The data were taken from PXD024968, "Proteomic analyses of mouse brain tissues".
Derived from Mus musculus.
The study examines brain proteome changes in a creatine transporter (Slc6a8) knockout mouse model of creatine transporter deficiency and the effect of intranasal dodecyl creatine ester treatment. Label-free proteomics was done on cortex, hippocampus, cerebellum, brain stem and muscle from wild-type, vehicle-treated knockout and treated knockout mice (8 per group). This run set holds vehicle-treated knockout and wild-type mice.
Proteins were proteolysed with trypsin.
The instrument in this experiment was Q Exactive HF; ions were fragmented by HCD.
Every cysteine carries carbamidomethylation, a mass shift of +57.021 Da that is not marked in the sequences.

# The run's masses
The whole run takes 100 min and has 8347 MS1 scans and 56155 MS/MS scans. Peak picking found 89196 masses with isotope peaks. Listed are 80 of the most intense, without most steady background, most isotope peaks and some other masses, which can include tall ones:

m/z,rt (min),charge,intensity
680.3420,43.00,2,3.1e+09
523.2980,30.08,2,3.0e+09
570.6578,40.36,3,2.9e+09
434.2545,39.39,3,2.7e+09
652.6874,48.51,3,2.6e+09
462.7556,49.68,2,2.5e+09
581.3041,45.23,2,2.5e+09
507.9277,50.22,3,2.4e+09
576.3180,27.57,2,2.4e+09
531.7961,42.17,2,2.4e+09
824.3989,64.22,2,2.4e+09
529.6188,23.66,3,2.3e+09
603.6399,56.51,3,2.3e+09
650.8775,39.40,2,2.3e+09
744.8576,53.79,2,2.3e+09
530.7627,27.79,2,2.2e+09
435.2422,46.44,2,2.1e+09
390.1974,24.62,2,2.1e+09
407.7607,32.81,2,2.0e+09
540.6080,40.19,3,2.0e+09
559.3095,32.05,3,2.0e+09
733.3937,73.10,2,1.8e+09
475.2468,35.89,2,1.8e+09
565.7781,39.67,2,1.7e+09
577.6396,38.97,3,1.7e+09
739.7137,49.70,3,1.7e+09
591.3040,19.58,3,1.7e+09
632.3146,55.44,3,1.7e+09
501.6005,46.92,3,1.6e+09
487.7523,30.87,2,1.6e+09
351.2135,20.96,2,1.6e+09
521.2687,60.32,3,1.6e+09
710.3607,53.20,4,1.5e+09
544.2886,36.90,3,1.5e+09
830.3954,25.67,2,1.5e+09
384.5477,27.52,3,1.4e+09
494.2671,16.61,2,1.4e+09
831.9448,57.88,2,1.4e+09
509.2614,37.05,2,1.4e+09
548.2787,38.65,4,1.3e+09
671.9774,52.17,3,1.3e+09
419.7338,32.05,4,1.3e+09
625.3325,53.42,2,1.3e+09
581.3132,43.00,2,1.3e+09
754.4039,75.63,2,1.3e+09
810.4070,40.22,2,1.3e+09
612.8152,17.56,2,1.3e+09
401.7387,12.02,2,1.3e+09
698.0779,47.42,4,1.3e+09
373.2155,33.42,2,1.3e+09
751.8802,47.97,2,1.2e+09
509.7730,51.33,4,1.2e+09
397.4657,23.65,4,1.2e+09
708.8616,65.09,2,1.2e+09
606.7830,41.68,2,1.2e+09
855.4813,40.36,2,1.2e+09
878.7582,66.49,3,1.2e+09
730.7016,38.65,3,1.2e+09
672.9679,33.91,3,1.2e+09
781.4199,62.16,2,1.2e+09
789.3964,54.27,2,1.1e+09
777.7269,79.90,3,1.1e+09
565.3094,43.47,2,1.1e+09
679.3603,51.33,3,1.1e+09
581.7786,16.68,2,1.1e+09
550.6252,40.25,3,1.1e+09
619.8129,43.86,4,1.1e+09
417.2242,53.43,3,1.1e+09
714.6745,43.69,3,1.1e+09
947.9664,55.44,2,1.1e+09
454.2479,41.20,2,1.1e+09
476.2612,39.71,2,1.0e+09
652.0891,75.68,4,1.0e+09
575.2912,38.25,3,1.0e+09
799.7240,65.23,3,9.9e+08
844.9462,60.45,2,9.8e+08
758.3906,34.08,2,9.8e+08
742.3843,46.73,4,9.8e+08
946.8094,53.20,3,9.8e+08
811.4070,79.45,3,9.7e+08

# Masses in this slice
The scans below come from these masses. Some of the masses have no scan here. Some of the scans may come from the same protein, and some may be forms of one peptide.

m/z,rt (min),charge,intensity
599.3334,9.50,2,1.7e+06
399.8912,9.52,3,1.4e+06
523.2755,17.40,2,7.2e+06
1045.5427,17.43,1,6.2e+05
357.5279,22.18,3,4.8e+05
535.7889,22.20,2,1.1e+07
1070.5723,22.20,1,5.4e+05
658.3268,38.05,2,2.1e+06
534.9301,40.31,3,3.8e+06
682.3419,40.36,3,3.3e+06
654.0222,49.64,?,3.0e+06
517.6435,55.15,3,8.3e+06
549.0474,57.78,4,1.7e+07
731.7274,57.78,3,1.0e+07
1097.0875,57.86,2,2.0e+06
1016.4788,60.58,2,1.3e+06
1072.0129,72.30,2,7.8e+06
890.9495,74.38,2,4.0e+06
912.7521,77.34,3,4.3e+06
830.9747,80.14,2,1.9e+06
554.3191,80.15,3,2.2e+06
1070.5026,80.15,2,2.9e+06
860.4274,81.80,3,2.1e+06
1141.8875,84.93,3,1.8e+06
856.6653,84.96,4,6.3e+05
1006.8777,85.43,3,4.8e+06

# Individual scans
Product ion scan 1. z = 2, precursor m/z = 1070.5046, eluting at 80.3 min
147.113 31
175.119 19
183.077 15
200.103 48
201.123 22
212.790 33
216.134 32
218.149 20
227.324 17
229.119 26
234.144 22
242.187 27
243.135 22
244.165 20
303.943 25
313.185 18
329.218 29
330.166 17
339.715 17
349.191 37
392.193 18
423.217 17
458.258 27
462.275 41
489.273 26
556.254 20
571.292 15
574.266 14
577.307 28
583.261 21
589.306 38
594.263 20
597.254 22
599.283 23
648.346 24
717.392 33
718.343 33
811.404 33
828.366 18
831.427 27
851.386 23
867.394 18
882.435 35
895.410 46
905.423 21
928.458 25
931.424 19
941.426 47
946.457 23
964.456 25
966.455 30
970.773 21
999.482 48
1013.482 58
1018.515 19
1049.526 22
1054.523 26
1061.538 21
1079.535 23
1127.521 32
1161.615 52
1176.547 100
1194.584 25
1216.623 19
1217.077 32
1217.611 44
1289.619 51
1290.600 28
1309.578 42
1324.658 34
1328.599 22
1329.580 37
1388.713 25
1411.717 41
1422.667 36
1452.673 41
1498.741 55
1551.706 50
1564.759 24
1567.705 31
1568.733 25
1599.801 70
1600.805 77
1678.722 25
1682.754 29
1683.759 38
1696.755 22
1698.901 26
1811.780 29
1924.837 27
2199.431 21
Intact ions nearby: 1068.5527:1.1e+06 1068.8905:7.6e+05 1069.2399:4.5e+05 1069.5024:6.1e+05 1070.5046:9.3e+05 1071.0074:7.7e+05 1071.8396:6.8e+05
Peptide: SKLDEDYLYMAYADIMAK
Conf.: firm
From: Ryanodine receptor 1 (Ryr1, E9PZQ0)
Peak labels: 147.113 -> y(1); 201.123 -> y(2)-NH3; 216.134 -> b(2); 218.149 -> y(2); 329.218 -> b(3); 349.191 -> y(3); 462.275 -> y(4); 556.254 -> b(5)-NH3; 577.307 -> y(5); 648.346 -> y(6); 718.343 -> y(12)-NH3(2+); 811.404 -> y(7); 851.386 -> b(7); 882.435 -> y(8); 946.457 -> b(8)-H2O; 964.456 -> b(8); 1013.482 -> y(9); 1127.521 -> b(9); 1176.547 -> y(10); 1289.619 -> y(11); 1329.580 -> b(11); 1452.673 -> y(12); 1567.705 -> y(13); 1678.722 -> b(14); 1696.755 -> y(14); 1811.780 -> y(15); 1924.837 -> y(16)

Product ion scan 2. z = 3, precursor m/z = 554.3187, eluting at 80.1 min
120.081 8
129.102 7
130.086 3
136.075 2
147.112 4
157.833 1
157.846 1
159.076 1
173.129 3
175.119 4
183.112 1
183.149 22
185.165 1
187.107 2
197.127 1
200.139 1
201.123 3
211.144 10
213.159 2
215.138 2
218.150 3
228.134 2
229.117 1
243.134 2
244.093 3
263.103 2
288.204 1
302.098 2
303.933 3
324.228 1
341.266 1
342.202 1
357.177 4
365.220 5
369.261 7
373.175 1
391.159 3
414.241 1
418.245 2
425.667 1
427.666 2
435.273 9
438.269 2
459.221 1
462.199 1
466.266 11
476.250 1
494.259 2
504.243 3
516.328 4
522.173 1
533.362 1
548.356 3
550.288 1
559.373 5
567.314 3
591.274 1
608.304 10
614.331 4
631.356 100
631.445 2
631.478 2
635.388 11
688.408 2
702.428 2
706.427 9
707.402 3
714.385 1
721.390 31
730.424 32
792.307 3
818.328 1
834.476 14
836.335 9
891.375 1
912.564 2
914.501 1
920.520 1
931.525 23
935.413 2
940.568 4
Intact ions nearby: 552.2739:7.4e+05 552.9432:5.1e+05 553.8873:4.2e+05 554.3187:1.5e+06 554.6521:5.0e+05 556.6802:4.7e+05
Peptide: RLVFDVPILNEFAK
Conf.: firm
From: Ryanodine receptor 1 (Ryr1, E9PZQ0)
Peak labels: 120.081 -> F immonium; 129.102 -> y(1)-H2O; 130.086 -> y(1)-NH3; 147.112 -> y(1); 183.112 -> y(3)(2+); 183.149 -> int(PI-CO); 185.165 -> int(LV-CO); 197.127 -> int(VP); 200.139 -> y(2)-H2O; 201.123 -> y(2)-NH3; 211.144 -> int(PI); 213.159 -> int(LV); 218.150 -> y(2); 228.134 -> int(LN); 244.093 -> int(NE); 263.103 -> int(FD); 324.228 -> int(PIL); 341.266 -> a(3); 357.177 -> int(LNE); 365.220 -> y(3); 369.261 -> b(3); 391.159 -> int(NEF); 414.241 -> b(7)(2+); 438.269 -> int(PILN); 459.221 -> int(FDVP); 462.199 -> int(NEFA); 466.266 -> y(8)(2+); 476.250 -> y(4)-H2O; 494.259 -> y(4); 504.243 -> int(LNEF); 516.328 -> b(4); 567.314 -> int(PILNE); 591.274 -> y(5)-NH3; 608.304 -> y(5); 614.331 -> b(5)-NH3; 631.356 -> b(5); 702.428 -> a(6); 714.385 -> int(PILNEF); 721.390 -> y(6); 730.424 -> b(6); 834.476 -> y(7); 912.564 -> a(8); 914.501 -> y(8)-NH3; 931.525 -> y(8); 940.568 -> b(8)

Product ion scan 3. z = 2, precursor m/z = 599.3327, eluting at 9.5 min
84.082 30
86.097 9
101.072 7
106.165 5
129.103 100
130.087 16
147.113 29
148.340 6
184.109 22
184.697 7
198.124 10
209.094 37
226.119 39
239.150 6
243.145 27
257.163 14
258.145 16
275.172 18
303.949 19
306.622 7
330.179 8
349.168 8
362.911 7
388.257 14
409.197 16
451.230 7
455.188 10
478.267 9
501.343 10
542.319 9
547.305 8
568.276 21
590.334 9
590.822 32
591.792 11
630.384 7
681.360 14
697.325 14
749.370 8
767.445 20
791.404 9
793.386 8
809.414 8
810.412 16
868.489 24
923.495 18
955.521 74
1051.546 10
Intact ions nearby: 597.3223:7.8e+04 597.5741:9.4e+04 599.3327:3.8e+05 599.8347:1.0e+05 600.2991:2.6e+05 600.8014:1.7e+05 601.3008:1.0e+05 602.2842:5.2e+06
Peptide: NKSTHEILQK
Conf.: firm
From: Phosphorylase b kinase regulatory subunit beta (Phkb, Q7TSH2)
Peak labels: 84.082 -> K-NH3 immonium; 86.097 -> L/I immonium; 101.072 -> Q immonium; 129.103 -> y(1)-H2O; 130.087 -> y(1)-NH3; 147.113 -> y(1); 226.119 -> b(2)-NH3; 243.145 -> b(2); 257.163 -> y(2)-H2O; 258.145 -> y(2)-NH3; 275.172 -> y(2); 330.179 -> b(3); 349.168 -> b(6)(2+); 388.257 -> y(3); 455.188 -> int(STHE); 478.267 -> y(8)(2+); 501.343 -> y(4); 542.319 -> y(9)(2+); 568.276 -> b(5); 590.334 -> precursor-H2O(2+); 590.822 -> precursor-NH3(2+); 630.384 -> y(5); 697.325 -> b(6); 767.445 -> y(6); 793.386 -> b(7)-NH3; 810.412 -> b(7); 868.489 -> y(7); 923.495 -> b(8); 955.521 -> y(8); 1051.546 -> b(9)

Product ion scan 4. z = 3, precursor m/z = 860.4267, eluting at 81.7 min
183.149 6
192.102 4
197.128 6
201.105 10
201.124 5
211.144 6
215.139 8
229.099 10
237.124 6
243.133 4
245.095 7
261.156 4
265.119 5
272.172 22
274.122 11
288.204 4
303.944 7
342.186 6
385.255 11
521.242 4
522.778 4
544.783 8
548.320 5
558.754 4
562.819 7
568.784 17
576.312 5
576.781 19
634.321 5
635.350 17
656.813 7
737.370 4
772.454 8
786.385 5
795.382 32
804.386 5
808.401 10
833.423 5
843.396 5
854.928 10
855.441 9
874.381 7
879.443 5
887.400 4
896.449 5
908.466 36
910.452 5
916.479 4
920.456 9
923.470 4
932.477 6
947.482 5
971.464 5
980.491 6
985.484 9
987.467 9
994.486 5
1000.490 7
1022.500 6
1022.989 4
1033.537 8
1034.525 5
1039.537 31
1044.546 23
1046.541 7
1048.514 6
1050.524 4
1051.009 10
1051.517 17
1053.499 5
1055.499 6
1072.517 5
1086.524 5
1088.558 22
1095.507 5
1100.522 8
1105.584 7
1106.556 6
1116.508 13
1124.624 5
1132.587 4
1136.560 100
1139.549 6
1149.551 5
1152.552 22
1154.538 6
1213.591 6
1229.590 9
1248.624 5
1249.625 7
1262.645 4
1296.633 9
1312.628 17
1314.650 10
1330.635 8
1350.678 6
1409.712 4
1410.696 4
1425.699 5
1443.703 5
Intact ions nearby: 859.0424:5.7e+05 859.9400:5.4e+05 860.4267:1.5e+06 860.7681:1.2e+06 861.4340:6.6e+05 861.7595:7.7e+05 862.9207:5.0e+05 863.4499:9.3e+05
Peptide: YTEM(+15.99)PHVIEITLPMLCSYLPR
Conf.: firm
From: Ryanodine receptor 1 (Ryr1, E9PZQ0)
Peak labels: 237.124 -> a(2); 265.119 -> b(2); 272.172 -> y(2); 342.186 -> int(LPM); 385.255 -> y(3); 548.320 -> y(4); 558.754 -> b(9)(2+); 568.784 -> y(9)(2+); 576.312 -> int(PHVIE); 635.350 -> y(5); 656.813 -> b(11)-H2O(2+); 795.382 -> y(6); 874.381 -> b(7); 908.466 -> y(7); 987.467 -> b(8); 1116.508 -> b(9); 1136.560 -> y(9); 1229.590 -> b(10); 1312.628 -> b(11)-H2O; 1330.635 -> b(11); 1350.678 -> y(11); 1425.699 -> b(12)-H2O; 1443.703 -> b(12)

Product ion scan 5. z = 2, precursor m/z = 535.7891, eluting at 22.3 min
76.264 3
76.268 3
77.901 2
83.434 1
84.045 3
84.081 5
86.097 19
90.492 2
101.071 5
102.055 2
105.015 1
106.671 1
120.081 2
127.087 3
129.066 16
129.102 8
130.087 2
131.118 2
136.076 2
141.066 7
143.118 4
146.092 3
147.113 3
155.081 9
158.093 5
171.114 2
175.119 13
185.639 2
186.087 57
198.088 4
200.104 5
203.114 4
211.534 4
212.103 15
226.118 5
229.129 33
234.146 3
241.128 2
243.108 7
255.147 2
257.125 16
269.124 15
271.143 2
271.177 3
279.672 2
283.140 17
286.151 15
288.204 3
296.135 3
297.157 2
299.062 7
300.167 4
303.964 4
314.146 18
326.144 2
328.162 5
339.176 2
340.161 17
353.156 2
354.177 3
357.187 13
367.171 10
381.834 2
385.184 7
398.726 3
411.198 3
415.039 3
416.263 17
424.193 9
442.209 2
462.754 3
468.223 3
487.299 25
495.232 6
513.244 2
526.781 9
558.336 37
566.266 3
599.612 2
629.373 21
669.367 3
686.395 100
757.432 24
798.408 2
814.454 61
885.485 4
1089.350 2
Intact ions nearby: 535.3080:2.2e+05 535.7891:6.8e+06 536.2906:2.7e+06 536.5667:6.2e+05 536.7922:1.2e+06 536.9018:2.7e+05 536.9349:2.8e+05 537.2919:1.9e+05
Peptide: AGGAGAGAAAGALR
Conf.: firm
From: Ryanodine receptor 1 (Ryr1, E9PZQ0)
Peak labels: 86.097 -> L/I immonium; 101.071 -> a(2); 129.066 -> b(2); 158.093 -> a(3); 175.119 -> y(1); 186.087 -> b(3); 200.104 -> int(AGA); 229.129 -> a(4); 243.108 -> int(GGAG); 257.125 -> b(4); 271.177 -> y(2)-NH3; 286.151 -> a(5); 288.204 -> y(2); 296.135 -> b(5)-H2O; 314.146 -> b(5); 357.187 -> a(6); 367.171 -> b(6)-H2O; 385.184 -> b(6); 416.263 -> y(4); 424.193 -> b(7)-H2O; 442.209 -> b(7); 487.299 -> y(5); 495.232 -> b(8)-H2O; 513.244 -> b(8); 526.781 -> precursor-H2O(2+); 558.336 -> y(6); 566.266 -> b(9)-H2O; 629.373 -> y(7); 669.367 -> y(8)-NH3; 686.395 -> y(8); 757.432 -> y(9); 814.454 -> y(10); 885.485 -> y(11)

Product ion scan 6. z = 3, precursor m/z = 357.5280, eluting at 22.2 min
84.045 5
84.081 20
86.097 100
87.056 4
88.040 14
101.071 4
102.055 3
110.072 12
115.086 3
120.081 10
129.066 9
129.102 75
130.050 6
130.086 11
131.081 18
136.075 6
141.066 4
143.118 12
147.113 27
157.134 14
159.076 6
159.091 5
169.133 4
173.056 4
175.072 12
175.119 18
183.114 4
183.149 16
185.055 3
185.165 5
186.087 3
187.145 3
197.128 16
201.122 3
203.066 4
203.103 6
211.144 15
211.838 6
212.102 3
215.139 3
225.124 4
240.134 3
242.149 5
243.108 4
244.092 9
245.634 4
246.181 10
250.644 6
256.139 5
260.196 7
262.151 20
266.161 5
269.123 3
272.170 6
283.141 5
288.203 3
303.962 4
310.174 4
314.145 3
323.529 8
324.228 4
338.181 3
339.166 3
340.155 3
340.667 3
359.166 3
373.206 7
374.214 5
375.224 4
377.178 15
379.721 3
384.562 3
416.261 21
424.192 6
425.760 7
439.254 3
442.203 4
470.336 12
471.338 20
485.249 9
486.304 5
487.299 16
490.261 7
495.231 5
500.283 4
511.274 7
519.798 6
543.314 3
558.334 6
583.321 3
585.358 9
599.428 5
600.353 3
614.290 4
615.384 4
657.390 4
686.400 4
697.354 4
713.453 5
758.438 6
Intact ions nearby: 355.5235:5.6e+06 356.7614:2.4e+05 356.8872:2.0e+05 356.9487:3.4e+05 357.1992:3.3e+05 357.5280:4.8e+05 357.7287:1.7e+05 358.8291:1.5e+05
Same neutral mass as scan 5, at another charge and at about the same time. The peaks in common include that scan's b(5), b(7), y(1), y(2), y(4), y(5), y(6) and y(8).
Peptide: AGGAGAGAAAGALR
Conf.: firm
From: Ryanodine receptor 1 (Ryr1, E9PZQ0)
Peak labels: 86.097 -> L/I immonium; 101.071 -> a(2); 129.066 -> b(2); 175.119 -> y(1); 186.087 -> b(3); 242.149 -> int(GAL); 243.108 -> int(GGAG); 288.203 -> y(2); 314.145 -> b(5); 416.261 -> y(4); 424.192 -> b(7)-H2O; 442.203 -> b(7); 487.299 -> y(5); 495.231 -> b(8)-H2O; 558.334 -> y(6); 686.400 -> y(8)

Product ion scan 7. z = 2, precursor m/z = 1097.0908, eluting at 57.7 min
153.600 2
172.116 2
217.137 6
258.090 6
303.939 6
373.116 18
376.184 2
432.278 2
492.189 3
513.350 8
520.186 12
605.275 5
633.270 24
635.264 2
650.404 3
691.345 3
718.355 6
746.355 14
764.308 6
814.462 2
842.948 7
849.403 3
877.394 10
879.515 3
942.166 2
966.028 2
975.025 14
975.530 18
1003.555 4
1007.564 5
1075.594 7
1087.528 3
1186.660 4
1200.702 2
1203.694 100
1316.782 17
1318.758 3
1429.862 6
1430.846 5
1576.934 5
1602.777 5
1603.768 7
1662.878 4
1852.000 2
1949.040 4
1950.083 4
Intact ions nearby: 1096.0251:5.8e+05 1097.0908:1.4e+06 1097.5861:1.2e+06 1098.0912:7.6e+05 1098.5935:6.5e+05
Peptide: MIPCDFLIPVQTQHPIRK
Conf.: firm
From: Glucose-6-phosphate isomerase (Gpi, P06745)
Peak labels: 217.137 -> a(2); 258.090 -> int(PC); 373.116 -> int(PCD); 376.184 -> int(DFL); 513.350 -> y(4); 520.186 -> int(PCDF); 633.270 -> int(PCDFL); 650.404 -> y(5); 746.355 -> int(PCDFLI); 764.308 -> b(6); 849.403 -> a(7); 877.394 -> b(7); 879.515 -> y(7); 966.028 -> y(16)-H2O(2+); 975.025 -> y(16)(2+); 975.530 -> y(16)(2+) iso1; 1007.564 -> y(8); 1087.528 -> b(9); 1186.660 -> y(10)-NH3; 1203.694 -> y(10); 1316.782 -> y(11); 1429.862 -> y(12); 1576.934 -> y(13); 1852.000 -> y(15); 1949.040 -> y(16)

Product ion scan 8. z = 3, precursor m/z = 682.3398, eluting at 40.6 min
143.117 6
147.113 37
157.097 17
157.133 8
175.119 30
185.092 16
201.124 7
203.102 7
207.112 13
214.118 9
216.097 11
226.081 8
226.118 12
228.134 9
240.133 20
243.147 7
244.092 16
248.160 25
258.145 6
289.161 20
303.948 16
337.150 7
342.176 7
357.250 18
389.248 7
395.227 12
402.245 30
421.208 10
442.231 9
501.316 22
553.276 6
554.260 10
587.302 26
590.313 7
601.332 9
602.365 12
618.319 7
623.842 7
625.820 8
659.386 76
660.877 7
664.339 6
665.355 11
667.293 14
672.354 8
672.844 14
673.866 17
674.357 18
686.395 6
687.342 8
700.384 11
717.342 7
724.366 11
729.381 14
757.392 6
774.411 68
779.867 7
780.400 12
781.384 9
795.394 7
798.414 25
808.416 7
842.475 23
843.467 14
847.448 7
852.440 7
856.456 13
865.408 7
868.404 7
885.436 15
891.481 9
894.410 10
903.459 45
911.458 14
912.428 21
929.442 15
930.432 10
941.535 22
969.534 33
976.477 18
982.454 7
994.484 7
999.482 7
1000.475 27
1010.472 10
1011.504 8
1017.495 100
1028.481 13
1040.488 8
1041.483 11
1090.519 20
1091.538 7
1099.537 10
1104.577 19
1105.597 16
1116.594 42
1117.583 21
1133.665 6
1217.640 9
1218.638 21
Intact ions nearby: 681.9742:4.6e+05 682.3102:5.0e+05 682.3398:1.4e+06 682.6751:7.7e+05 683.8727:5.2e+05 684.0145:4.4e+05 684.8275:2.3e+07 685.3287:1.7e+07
Peptide: QNKAEGLGMVNEDGTVINR
Conf.: firm
From: Ryanodine receptor 1 (Ryr1, E9PZQ0)
Peak labels: 175.119 -> y(1); 226.081 -> b(2)-NH3; 228.134 -> int(GLG); 240.133 -> int(GTV-H2O); 258.145 -> int(GTV); 289.161 -> y(2); 402.245 -> y(3); 501.316 -> y(4); 553.276 -> b(5)-H2O; 554.260 -> b(5)-NH3; 602.365 -> y(5); 659.386 -> y(6); 724.366 -> b(7)-NH3; 757.392 -> y(7)-NH3; 774.411 -> y(7); 780.400 -> b(8)-H2O; 781.384 -> b(8)-NH3; 798.414 -> b(8); 885.436 -> y(8)-H2O; 903.459 -> y(8); 911.458 -> b(9)-H2O; 912.428 -> b(9)-NH3; 929.442 -> b(9); 999.482 -> y(9)-H2O; 1000.475 -> y(9)-NH3; 1011.504 -> b(10)-NH3; 1017.495 -> y(9); 1099.537 -> y(10)-NH3

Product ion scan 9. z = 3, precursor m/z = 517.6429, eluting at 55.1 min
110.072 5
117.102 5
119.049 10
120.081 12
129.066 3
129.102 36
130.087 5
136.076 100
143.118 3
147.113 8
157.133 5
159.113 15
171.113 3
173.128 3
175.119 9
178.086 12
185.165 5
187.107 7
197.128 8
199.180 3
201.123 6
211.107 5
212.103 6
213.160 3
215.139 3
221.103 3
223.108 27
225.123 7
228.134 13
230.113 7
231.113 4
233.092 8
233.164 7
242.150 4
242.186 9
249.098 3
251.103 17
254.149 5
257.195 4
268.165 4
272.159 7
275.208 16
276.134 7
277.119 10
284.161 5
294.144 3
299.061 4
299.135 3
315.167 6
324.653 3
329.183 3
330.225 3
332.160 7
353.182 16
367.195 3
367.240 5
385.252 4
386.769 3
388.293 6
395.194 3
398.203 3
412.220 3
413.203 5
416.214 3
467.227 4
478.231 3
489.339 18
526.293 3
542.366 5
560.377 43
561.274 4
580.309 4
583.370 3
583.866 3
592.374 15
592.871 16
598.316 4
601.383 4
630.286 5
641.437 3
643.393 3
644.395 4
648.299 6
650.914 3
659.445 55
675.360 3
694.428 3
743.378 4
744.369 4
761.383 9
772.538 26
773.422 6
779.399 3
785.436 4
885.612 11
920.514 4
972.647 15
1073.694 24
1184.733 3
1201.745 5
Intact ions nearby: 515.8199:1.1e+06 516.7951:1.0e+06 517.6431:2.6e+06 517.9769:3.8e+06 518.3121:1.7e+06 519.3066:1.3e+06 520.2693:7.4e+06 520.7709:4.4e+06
Peptide: YSVQTSLIVATLKK
Conf.: firm
From: Ryanodine receptor 1 (Ryr1, E9PZQ0)
Peak labels: 129.102 -> y(1)-H2O; 130.087 -> y(1)-NH3; 136.076 -> Y immonium; 143.118 -> int(VA-CO); 147.113 -> y(1); 159.113 -> int(SV-CO); 171.113 -> int(VA); 173.128 -> int(SL-CO); 185.165 -> int(IV-CO); 187.107 -> int(SV); 197.128 -> int(TL-H2O); 201.123 -> int(SL); 212.103 -> int(QT-H2O); 213.160 -> int(IV); 215.139 -> int(TL); 223.108 -> a(2); 228.134 -> int(VQ); 230.113 -> int(QT); 233.092 -> b(2)-H2O; 242.186 -> int(LK); 251.103 -> b(2); 254.149 -> int(VAT-H2O); 257.195 -> y(2)-H2O; 272.159 -> int(VAT); 275.208 -> y(2); 315.167 -> int(SVQ); 329.183 -> int(VQT); 330.225 -> y(6)(2+); 332.160 -> b(3)-H2O; 386.769 -> y(7)(2+); 388.293 -> y(3); 416.214 -> int(SVQT); 478.231 -> b(4); 489.339 -> y(4); 542.366 -> y(5)-H2O; 560.377 -> y(5); 592.374 -> y(11)-H2O(2+); 592.871 -> y(11)-NH3(2+); 601.383 -> y(11)(2+); 641.437 -> y(6)-H2O; 648.299 -> b(6)-H2O; 650.914 -> y(12)(2+); 659.445 -> y(6); 694.428 -> y(13)(2+); 761.383 -> b(7)-H2O; 779.399 -> b(7); 885.612 -> y(8); 972.647 -> y(9); 1073.694 -> y(10); 1184.733 -> y(11)-NH3; 1201.745 -> y(11)

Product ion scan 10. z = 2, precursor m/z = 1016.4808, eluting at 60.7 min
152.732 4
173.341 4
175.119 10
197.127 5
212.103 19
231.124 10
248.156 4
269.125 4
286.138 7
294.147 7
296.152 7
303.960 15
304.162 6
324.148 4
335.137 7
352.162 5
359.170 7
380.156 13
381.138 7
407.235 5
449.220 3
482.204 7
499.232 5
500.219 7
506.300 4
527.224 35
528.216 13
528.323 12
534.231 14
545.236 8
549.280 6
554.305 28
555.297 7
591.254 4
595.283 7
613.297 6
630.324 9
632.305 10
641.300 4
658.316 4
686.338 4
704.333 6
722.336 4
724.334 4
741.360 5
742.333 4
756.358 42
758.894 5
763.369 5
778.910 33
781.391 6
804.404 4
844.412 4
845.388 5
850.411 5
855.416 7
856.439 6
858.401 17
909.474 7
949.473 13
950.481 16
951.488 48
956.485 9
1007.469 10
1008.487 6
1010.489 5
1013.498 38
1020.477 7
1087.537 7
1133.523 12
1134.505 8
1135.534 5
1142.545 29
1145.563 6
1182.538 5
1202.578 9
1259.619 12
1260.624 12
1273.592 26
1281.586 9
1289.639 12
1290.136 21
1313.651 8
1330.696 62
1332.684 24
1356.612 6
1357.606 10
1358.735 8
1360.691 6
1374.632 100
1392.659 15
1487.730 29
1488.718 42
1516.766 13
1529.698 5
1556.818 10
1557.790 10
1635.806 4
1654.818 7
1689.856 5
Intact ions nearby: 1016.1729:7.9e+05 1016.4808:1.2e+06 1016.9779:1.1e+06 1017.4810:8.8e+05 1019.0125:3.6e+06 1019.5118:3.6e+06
Peptide: EGPNFITMEGTVSDHIER
Conf.: firm
From: Phosphorylase b kinase regulatory subunit beta (Phkb, Q7TSH2)
Peak labels: 175.119 -> y(1); 269.125 -> int(GPN); 304.162 -> y(2); 359.170 -> int(PNF); 380.156 -> b(4)-H2O; 381.138 -> b(4)-NH3; 527.224 -> b(5)-H2O; 528.216 -> b(5)-NH3; 545.236 -> b(5); 554.305 -> y(4); 630.324 -> a(6); 641.300 -> b(6)-NH3; 658.316 -> b(6); 741.360 -> b(7)-H2O; 742.333 -> b(7)-NH3; 756.358 -> y(6); 855.416 -> y(7); 956.485 -> y(8); 1007.469 -> precursor-H2O(2+); 1013.498 -> y(9); 1142.545 -> y(10); 1273.592 -> y(11); 1356.612 -> y(12)-H2O; 1357.606 -> y(12)-NH3; 1374.632 -> y(12); 1487.730 -> y(13)

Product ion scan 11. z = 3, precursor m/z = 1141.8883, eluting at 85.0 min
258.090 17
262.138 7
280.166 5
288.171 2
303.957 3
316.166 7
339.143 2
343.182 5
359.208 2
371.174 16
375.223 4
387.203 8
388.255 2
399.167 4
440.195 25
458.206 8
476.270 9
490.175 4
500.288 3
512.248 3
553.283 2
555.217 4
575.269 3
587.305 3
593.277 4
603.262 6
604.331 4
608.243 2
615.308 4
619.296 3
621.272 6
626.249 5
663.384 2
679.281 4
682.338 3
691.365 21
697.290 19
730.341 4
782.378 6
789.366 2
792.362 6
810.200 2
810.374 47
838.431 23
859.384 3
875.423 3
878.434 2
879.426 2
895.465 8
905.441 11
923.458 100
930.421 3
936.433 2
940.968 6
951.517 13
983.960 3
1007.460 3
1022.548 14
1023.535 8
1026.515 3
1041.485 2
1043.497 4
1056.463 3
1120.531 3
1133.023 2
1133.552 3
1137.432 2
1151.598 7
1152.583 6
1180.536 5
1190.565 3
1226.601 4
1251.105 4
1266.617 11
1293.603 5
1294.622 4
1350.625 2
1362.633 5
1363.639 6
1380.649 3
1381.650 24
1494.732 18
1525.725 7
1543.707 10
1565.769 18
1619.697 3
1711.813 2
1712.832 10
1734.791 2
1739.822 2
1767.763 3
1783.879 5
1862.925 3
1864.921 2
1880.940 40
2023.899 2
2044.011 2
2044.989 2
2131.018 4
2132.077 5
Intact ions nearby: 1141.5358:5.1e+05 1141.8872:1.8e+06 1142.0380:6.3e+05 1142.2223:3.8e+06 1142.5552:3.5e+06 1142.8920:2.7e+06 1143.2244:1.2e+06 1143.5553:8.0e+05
Peptide: SHNTDAALLPCISYPAFALDDEALFSQTLDK
Conf.: firm
From: Phosphorylase b kinase regulatory subunit beta (Phkb, Q7TSH2)
Peak labels: 258.090 -> int(PC); 262.138 -> y(2); 316.166 -> int(PAF); 339.143 -> b(3); 371.174 -> int(LPC); 375.223 -> y(3); 387.203 -> int(PAFA); 440.195 -> b(4); 458.206 -> int(PCIS); 476.270 -> y(4); 500.288 -> int(PAFAL); 555.217 -> b(5); 587.305 -> y(5)-NH3; 604.331 -> y(5); 608.243 -> b(6)-H2O; 621.272 -> int(PCISY); 626.249 -> b(6); 679.281 -> b(7)-H2O; 691.365 -> y(6); 697.290 -> b(7); 782.378 -> a(8); 792.362 -> b(8)-H2O; 810.374 -> b(8); 838.431 -> y(7); 895.465 -> a(9); 905.441 -> b(9)-H2O; 923.458 -> b(9); 940.968 -> y(17)(2+); 951.517 -> y(8); 1022.548 -> y(9); 1151.598 -> y(10); 1180.536 -> b(11); 1251.105 -> y(22)(2+); 1266.617 -> y(11); 1293.603 -> b(12); 1362.633 -> b(13)-H2O; 1363.639 -> b(13)-NH3; 1380.649 -> b(13); 1381.650 -> y(12); 1494.732 -> y(13); 1525.725 -> b(14)-H2O; 1543.707 -> b(14); 1565.769 -> y(14); 1711.813 -> b(16); 1712.832 -> y(15); 1783.879 -> y(16); 1862.925 -> y(17)-H2O; 1880.940 -> y(17); 2044.011 -> y(18); 2131.018 -> y(19)

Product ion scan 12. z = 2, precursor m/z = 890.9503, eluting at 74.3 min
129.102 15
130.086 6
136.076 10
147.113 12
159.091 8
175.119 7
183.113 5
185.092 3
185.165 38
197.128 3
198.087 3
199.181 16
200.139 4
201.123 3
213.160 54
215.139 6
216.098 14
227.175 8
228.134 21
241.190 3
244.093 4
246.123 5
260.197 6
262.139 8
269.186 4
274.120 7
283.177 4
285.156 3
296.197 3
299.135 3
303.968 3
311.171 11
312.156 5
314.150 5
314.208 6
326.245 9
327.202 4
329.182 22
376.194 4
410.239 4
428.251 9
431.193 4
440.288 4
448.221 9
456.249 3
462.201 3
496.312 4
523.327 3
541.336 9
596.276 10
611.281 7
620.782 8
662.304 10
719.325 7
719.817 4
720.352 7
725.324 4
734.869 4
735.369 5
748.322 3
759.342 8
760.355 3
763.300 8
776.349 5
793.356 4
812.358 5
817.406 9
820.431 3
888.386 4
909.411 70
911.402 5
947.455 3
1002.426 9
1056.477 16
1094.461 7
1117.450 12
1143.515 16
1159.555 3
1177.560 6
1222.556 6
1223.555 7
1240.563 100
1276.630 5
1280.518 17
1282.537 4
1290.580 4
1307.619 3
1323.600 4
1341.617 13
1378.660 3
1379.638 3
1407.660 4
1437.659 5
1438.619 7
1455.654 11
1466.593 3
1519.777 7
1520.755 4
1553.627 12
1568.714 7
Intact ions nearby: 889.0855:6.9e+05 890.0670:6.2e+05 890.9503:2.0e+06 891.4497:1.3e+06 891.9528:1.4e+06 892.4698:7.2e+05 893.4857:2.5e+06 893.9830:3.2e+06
Peptide: LVLNTPSFPSNYWDK
Conf.: firm
From: Ryanodine receptor 1 (Ryr1, E9PZQ0)
Peak labels: 129.102 -> y(1)-H2O; 130.086 -> y(1)-NH3; 136.076 -> Y immonium; 147.113 -> y(1); 159.091 -> W immonium; 185.092 -> int(PS); 185.165 -> a(2); 198.087 -> int(NT-H2O); 200.139 -> int(LN-CO); 213.160 -> b(2); 216.098 -> int(NT); 228.134 -> int(LN); 262.139 -> y(2); 299.135 -> int(PSN); 311.171 -> int(LNT-H2O); 326.245 -> b(3); 327.202 -> int(VLN); 329.182 -> int(LNT); 428.251 -> int(VLNT); 431.193 -> y(3)-NH3; 440.288 -> b(4); 448.221 -> y(3); 462.201 -> int(PSNY); 523.327 -> b(5)-H2O; 541.336 -> b(5); 611.281 -> y(4); 620.782 -> y(10)(2+); 662.304 -> y(11)-H2O(2+); 719.325 -> y(12)-H2O(2+); 719.817 -> y(12)-NH3(2+); 725.324 -> y(5); 763.300 -> int(PSNYWD); 776.349 -> y(13)-NH3(2+); 812.358 -> y(6); 909.411 -> y(7); 1056.477 -> y(8); 1143.515 -> y(9); 1222.556 -> y(10)-H2O; 1223.555 -> y(10)-H2O iso1; 1240.563 -> y(10); 1323.600 -> y(11)-H2O; 1341.617 -> y(11); 1437.659 -> y(12)-H2O; 1438.619 -> y(12)-NH3; 1455.654 -> y(12); 1519.777 -> b(13)

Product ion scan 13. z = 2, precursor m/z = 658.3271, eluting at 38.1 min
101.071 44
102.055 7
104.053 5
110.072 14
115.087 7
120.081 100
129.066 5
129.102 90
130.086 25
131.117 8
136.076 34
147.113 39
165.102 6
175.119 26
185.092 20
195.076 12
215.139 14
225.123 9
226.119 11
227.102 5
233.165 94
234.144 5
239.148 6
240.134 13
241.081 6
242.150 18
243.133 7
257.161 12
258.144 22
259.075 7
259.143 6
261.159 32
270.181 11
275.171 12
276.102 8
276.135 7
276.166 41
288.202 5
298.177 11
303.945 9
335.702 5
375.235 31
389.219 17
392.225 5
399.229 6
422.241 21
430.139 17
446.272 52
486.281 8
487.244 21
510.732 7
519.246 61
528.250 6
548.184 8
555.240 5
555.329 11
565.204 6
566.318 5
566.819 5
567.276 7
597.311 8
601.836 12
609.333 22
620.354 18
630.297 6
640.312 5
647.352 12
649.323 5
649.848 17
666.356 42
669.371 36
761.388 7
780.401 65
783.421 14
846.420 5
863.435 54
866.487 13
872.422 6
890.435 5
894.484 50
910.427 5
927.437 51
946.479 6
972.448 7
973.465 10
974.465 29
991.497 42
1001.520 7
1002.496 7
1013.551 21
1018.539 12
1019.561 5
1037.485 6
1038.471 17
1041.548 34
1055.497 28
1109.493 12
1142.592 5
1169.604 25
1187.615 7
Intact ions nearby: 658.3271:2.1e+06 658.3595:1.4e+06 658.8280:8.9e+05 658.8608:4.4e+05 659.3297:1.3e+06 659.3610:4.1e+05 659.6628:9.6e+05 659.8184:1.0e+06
Peptide: FLQM(+15.99)NGYAVTR
Conf.: firm
From: Ryanodine receptor 1 (Ryr1, E9PZQ0)
Peak labels: 101.071 -> Q immonium; 104.053 -> M immonium; 120.081 -> F immonium; 136.076 -> Y immonium; 175.119 -> y(1); 233.165 -> a(2); 242.150 -> int(LQ); 259.143 -> y(2)-NH3; 261.159 -> b(2); 276.102 -> int(QM(+15.99)); 276.166 -> y(2); 375.235 -> y(3); 389.219 -> b(3); 446.272 -> y(4); 519.246 -> y(9)-H2O(2+); 528.250 -> y(9)(2+); 609.333 -> y(5); 649.323 -> precursor-H2O(2+); 666.356 -> y(6); 780.401 -> y(7); 863.435 -> y(8)-CH4SO; 927.437 -> y(8); 991.497 -> y(9)-CH4SO; 1037.485 -> y(9)-H2O; 1038.471 -> y(9)-NH3; 1055.497 -> y(9)

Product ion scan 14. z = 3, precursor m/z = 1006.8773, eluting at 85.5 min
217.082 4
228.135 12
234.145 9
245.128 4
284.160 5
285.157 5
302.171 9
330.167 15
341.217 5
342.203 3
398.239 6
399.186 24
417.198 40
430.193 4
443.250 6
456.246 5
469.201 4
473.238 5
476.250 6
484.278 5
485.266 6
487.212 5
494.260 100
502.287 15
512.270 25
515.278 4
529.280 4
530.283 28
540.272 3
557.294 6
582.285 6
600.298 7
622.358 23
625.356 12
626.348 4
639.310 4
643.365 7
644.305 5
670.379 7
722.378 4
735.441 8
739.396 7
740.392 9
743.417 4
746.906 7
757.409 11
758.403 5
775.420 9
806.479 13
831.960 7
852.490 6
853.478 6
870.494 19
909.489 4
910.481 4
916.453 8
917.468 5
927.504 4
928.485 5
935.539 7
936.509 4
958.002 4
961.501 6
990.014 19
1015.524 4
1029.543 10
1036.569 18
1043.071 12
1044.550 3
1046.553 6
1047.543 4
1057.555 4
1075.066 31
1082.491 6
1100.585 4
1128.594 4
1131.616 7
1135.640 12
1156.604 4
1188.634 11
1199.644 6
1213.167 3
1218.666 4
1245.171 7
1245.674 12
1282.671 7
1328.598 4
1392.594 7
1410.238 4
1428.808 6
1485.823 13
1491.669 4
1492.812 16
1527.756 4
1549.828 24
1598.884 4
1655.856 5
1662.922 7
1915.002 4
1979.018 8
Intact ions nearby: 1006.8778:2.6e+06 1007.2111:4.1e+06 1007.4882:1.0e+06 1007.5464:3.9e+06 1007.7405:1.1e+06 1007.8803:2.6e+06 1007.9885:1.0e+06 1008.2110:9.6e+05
Peptide: SITDIINIGIGGSDLGPLM(+15.99)VTEALKPYSK
Conf.: firm
From: Glucose-6-phosphate isomerase (Gpi, P06745)
Peak labels: 217.082 -> int(TD); 228.135 -> int(IN); 234.145 -> y(2); 284.160 -> b(3)-H2O; 285.157 -> int(NIG); 302.171 -> b(3); 330.167 -> int(ITD); 341.217 -> int(IIN); 342.203 -> int(DII); 398.239 -> int(INIG); 399.186 -> b(4)-H2O; 417.198 -> b(4); 443.250 -> int(ITDI); 456.246 -> int(DIIN); 476.250 -> y(4)-H2O; 494.260 -> y(4); 502.287 -> a(5); 512.270 -> b(5)-H2O; 530.283 -> b(5); 622.358 -> y(5); 625.356 -> b(6)-H2O; 643.365 -> b(6); 735.441 -> y(6); 739.396 -> b(7)-H2O; 743.417 -> y(14)-CH4SO(2+); 746.906 -> y(13)(2+); 757.409 -> b(7); 775.420 -> y(14)(2+); 806.479 -> y(7); 831.960 -> y(15)(2+); 852.490 -> b(8)-H2O; 870.494 -> b(8); 910.481 -> b(9)-NH3; 961.501 -> y(18)(2+); 990.014 -> y(19)(2+); 1036.569 -> y(9); 1043.071 -> y(21)-CH4SO(2+); 1046.553 -> y(20)(2+); 1075.066 -> y(21)(2+); 1131.616 -> y(22)(2+); 1135.640 -> y(10); 1188.634 -> y(23)(2+); 1213.167 -> y(24)-CH4SO(2+); 1245.171 -> y(24)(2+); 1245.674 -> y(24)(2+) iso1; 1282.671 -> y(11); 1428.808 -> y(13)-CH4SO; 1485.823 -> y(14)-CH4SO; 1492.812 -> y(13); 1549.828 -> y(14); 1662.922 -> y(15); 1979.018 -> y(19)

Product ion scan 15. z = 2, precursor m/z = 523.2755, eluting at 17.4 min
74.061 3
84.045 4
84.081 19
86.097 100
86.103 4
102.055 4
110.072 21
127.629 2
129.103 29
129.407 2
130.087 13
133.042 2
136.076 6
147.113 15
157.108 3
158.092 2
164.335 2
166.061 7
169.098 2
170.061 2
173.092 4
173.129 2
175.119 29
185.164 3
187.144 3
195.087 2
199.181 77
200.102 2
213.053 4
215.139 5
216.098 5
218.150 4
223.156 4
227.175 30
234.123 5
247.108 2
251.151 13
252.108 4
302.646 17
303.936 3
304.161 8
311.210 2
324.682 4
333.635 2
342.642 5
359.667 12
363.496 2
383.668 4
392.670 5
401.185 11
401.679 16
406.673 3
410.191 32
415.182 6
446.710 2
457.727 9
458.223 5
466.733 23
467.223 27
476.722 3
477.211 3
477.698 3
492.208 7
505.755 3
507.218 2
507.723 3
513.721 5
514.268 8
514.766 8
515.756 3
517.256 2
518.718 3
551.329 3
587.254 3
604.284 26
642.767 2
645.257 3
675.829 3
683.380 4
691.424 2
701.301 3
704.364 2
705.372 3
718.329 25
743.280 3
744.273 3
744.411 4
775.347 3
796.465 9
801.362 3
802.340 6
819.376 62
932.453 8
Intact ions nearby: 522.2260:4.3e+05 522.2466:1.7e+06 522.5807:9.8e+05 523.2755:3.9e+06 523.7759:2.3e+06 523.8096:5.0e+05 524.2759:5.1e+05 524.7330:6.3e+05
Peptide: LLTNHYER
Conf.: firm
From: Ryanodine receptor 1 (Ryr1, E9PZQ0) (or a close relative)
Peak labels: 74.061 -> T immonium; 84.045 -> E-H2O immonium; 86.097 -> L/I immonium; 102.055 -> E immonium; 110.072 -> H immonium; 136.076 -> Y immonium; 157.108 -> y(1)-H2O; 158.092 -> y(1)-NH3; 175.119 -> y(1); 187.144 -> int(LT-CO); 199.181 -> a(2); 215.139 -> int(LT); 216.098 -> int(TN); 227.175 -> b(2); 252.108 -> int(NH); 302.646 -> y(4)(2+); 304.161 -> y(2); 359.667 -> y(5)(2+); 401.185 -> y(6)-H2O(2+); 401.679 -> y(6)-NH3(2+); 410.191 -> y(6)(2+); 457.727 -> y(7)-H2O(2+); 458.223 -> y(7)-NH3(2+); 466.733 -> y(7)(2+); 467.223 -> y(3); 514.268 -> precursor-H2O(2+); 514.766 -> precursor-NH3(2+); 587.254 -> y(4)-NH3; 604.284 -> y(4); 701.301 -> y(5)-NH3; 718.329 -> y(5); 801.362 -> y(6)-H2O; 802.340 -> y(6)-NH3; 819.376 -> y(6); 932.453 -> y(7)

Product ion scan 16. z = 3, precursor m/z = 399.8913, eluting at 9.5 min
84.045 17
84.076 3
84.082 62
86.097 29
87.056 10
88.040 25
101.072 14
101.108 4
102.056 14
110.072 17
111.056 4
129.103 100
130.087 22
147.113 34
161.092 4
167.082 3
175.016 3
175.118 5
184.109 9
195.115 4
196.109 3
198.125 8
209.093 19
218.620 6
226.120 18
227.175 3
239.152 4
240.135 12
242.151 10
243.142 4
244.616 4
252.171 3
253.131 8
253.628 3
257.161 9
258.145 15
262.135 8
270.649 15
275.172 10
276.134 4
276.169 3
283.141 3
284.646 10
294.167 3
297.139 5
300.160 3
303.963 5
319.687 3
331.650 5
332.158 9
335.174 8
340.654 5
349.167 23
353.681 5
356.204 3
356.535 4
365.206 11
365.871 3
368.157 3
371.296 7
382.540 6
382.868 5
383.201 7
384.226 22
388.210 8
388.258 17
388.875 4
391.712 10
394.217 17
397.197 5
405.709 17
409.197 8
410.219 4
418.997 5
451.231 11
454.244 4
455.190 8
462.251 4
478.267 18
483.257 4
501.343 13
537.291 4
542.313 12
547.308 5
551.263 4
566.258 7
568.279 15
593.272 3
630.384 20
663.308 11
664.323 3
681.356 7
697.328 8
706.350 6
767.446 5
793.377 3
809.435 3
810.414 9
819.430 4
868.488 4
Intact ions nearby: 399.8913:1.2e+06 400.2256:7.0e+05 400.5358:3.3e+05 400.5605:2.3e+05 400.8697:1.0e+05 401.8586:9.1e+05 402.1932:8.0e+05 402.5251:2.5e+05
The same neutral mass as scan 3, in a different charge state and at about the same time. Shared peaks include that scan's y(2), y(3), y(4), y(5), y(6), y(7), y(8)(2+) and y(9)(2+).
Peptide: NKSTHEILQK
Conf.: firm
From: Phosphorylase b kinase regulatory subunit beta (Phkb, Q7TSH2)
Peak labels: 84.045 -> E-H2O immonium; 84.082 -> K-NH3 immonium; 86.097 -> L/I immonium; 87.056 -> a(1); 101.072 -> Q immonium; 101.108 -> K immonium; 102.056 -> E immonium; 110.072 -> H immonium; 129.103 -> y(1)-H2O; 130.087 -> y(1)-NH3; 147.113 -> y(1); 226.120 -> b(2)-NH3; 243.142 -> b(2); 257.161 -> y(2)-H2O; 258.145 -> y(2)-NH3; 275.172 -> y(2); 276.134 -> b(5)-NH3(2+); 284.646 -> b(5)(2+); 340.654 -> b(6)-NH3(2+); 349.167 -> b(6)(2+); 368.157 -> int(THE); 384.226 -> y(6)(2+); 388.258 -> y(3); 394.217 -> precursor-NH3(3+); 397.197 -> b(7)-NH3(2+); 405.709 -> b(7)(2+); 454.244 -> int(KSTH); 455.190 -> int(STHE); 462.251 -> b(8)(2+); 478.267 -> y(8)(2+); 501.343 -> y(4); 542.313 -> y(9)(2+); 551.263 -> b(5)-NH3; 568.279 -> b(5); 630.384 -> y(5); 697.328 -> b(6); 767.446 -> y(6); 793.377 -> b(7)-NH3; 810.414 -> b(7); 868.488 -> y(7)
Likely co-fragmented peptide: RHDKPDFER (3+, m/z 400.53): 175.118 -> y(1); 294.167 -> b(2); 409.197 -> b(3); 451.231 -> y(3); 537.291 -> b(4); 566.258 -> y(4); 663.308 -> y(5)

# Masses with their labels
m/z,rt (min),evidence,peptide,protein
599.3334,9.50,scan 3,NKSTHEILQK,Phkb
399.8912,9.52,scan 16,NKSTHEILQK,Phkb
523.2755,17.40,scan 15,LLTNHYER,Ryr1 (or a close relative)
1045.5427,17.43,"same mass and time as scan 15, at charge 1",LLTNHYER,Ryr1 (or a close relative)
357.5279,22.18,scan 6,AGGAGAGAAAGALR,Ryr1
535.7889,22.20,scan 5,AGGAGAGAAAGALR,Ryr1
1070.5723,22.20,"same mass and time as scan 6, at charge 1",AGGAGAGAAAGALR,Ryr1
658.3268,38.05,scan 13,FLQM(+15.99)NGYAVTR,Ryr1
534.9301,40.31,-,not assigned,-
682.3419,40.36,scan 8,QNKAEGLGMVNEDGTVINR,Ryr1
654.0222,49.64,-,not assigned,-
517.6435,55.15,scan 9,YSVQTSLIVATLKK,Ryr1
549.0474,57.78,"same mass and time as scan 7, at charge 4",MIPCDFLIPVQTQHPIRK,Gpi
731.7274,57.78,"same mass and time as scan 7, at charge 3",MIPCDFLIPVQTQHPIRK,Gpi
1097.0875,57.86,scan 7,MIPCDFLIPVQTQHPIRK,Gpi
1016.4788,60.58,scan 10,EGPNFITMEGTVSDHIER,Phkb
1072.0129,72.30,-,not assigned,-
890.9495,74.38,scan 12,LVLNTPSFPSNYWDK,Ryr1
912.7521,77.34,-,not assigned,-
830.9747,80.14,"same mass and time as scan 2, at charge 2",RLVFDVPILNEFAK,Ryr1
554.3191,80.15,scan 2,RLVFDVPILNEFAK,Ryr1
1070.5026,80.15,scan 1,SKLDEDYLYMAYADIMAK,Ryr1
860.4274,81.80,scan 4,YTEM(+15.99)PHVIEITLPMLCSYLPR,Ryr1
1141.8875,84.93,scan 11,SHNTDAALLPCISYPAFALDDEALFSQTLDK,Phkb
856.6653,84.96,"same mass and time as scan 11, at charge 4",SHNTDAALLPCISYPAFALDDEALFSQTLDK,Phkb
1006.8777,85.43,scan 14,SITDIINIGIGGSDLGPLM(+15.99)VTEALKPYSK,Gpi

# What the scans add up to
- Scans 1, 2, 4, 5, 6, 8, 9, 12, 13 and 15: 9 peptides of Ryanodine receptor 1 (Ryr1, E9PZQ0). These scans cover residues 2626-2639, 2644-2651, 2930-2940, 3264-3284, 3504-3517, 3715-3732, 3853-3871, 4340-4353 and 4702-4716 of its 5035 residues. 1 of the peptides could also come from a close relative.
- Scans 3, 10, 11 and 16: 3 peptides of Phosphorylase b kinase regulatory subunit beta (Phkb, Q7TSH2). These scans cover residues 281-311, 713-722 and 743-760 of its 1085 residues.
- Scans 7 and 14: 2 peptides of Glucose-6-phosphate isomerase (Gpi, P06745). These scans cover residues 148-176 and 401-418 of its 558 residues.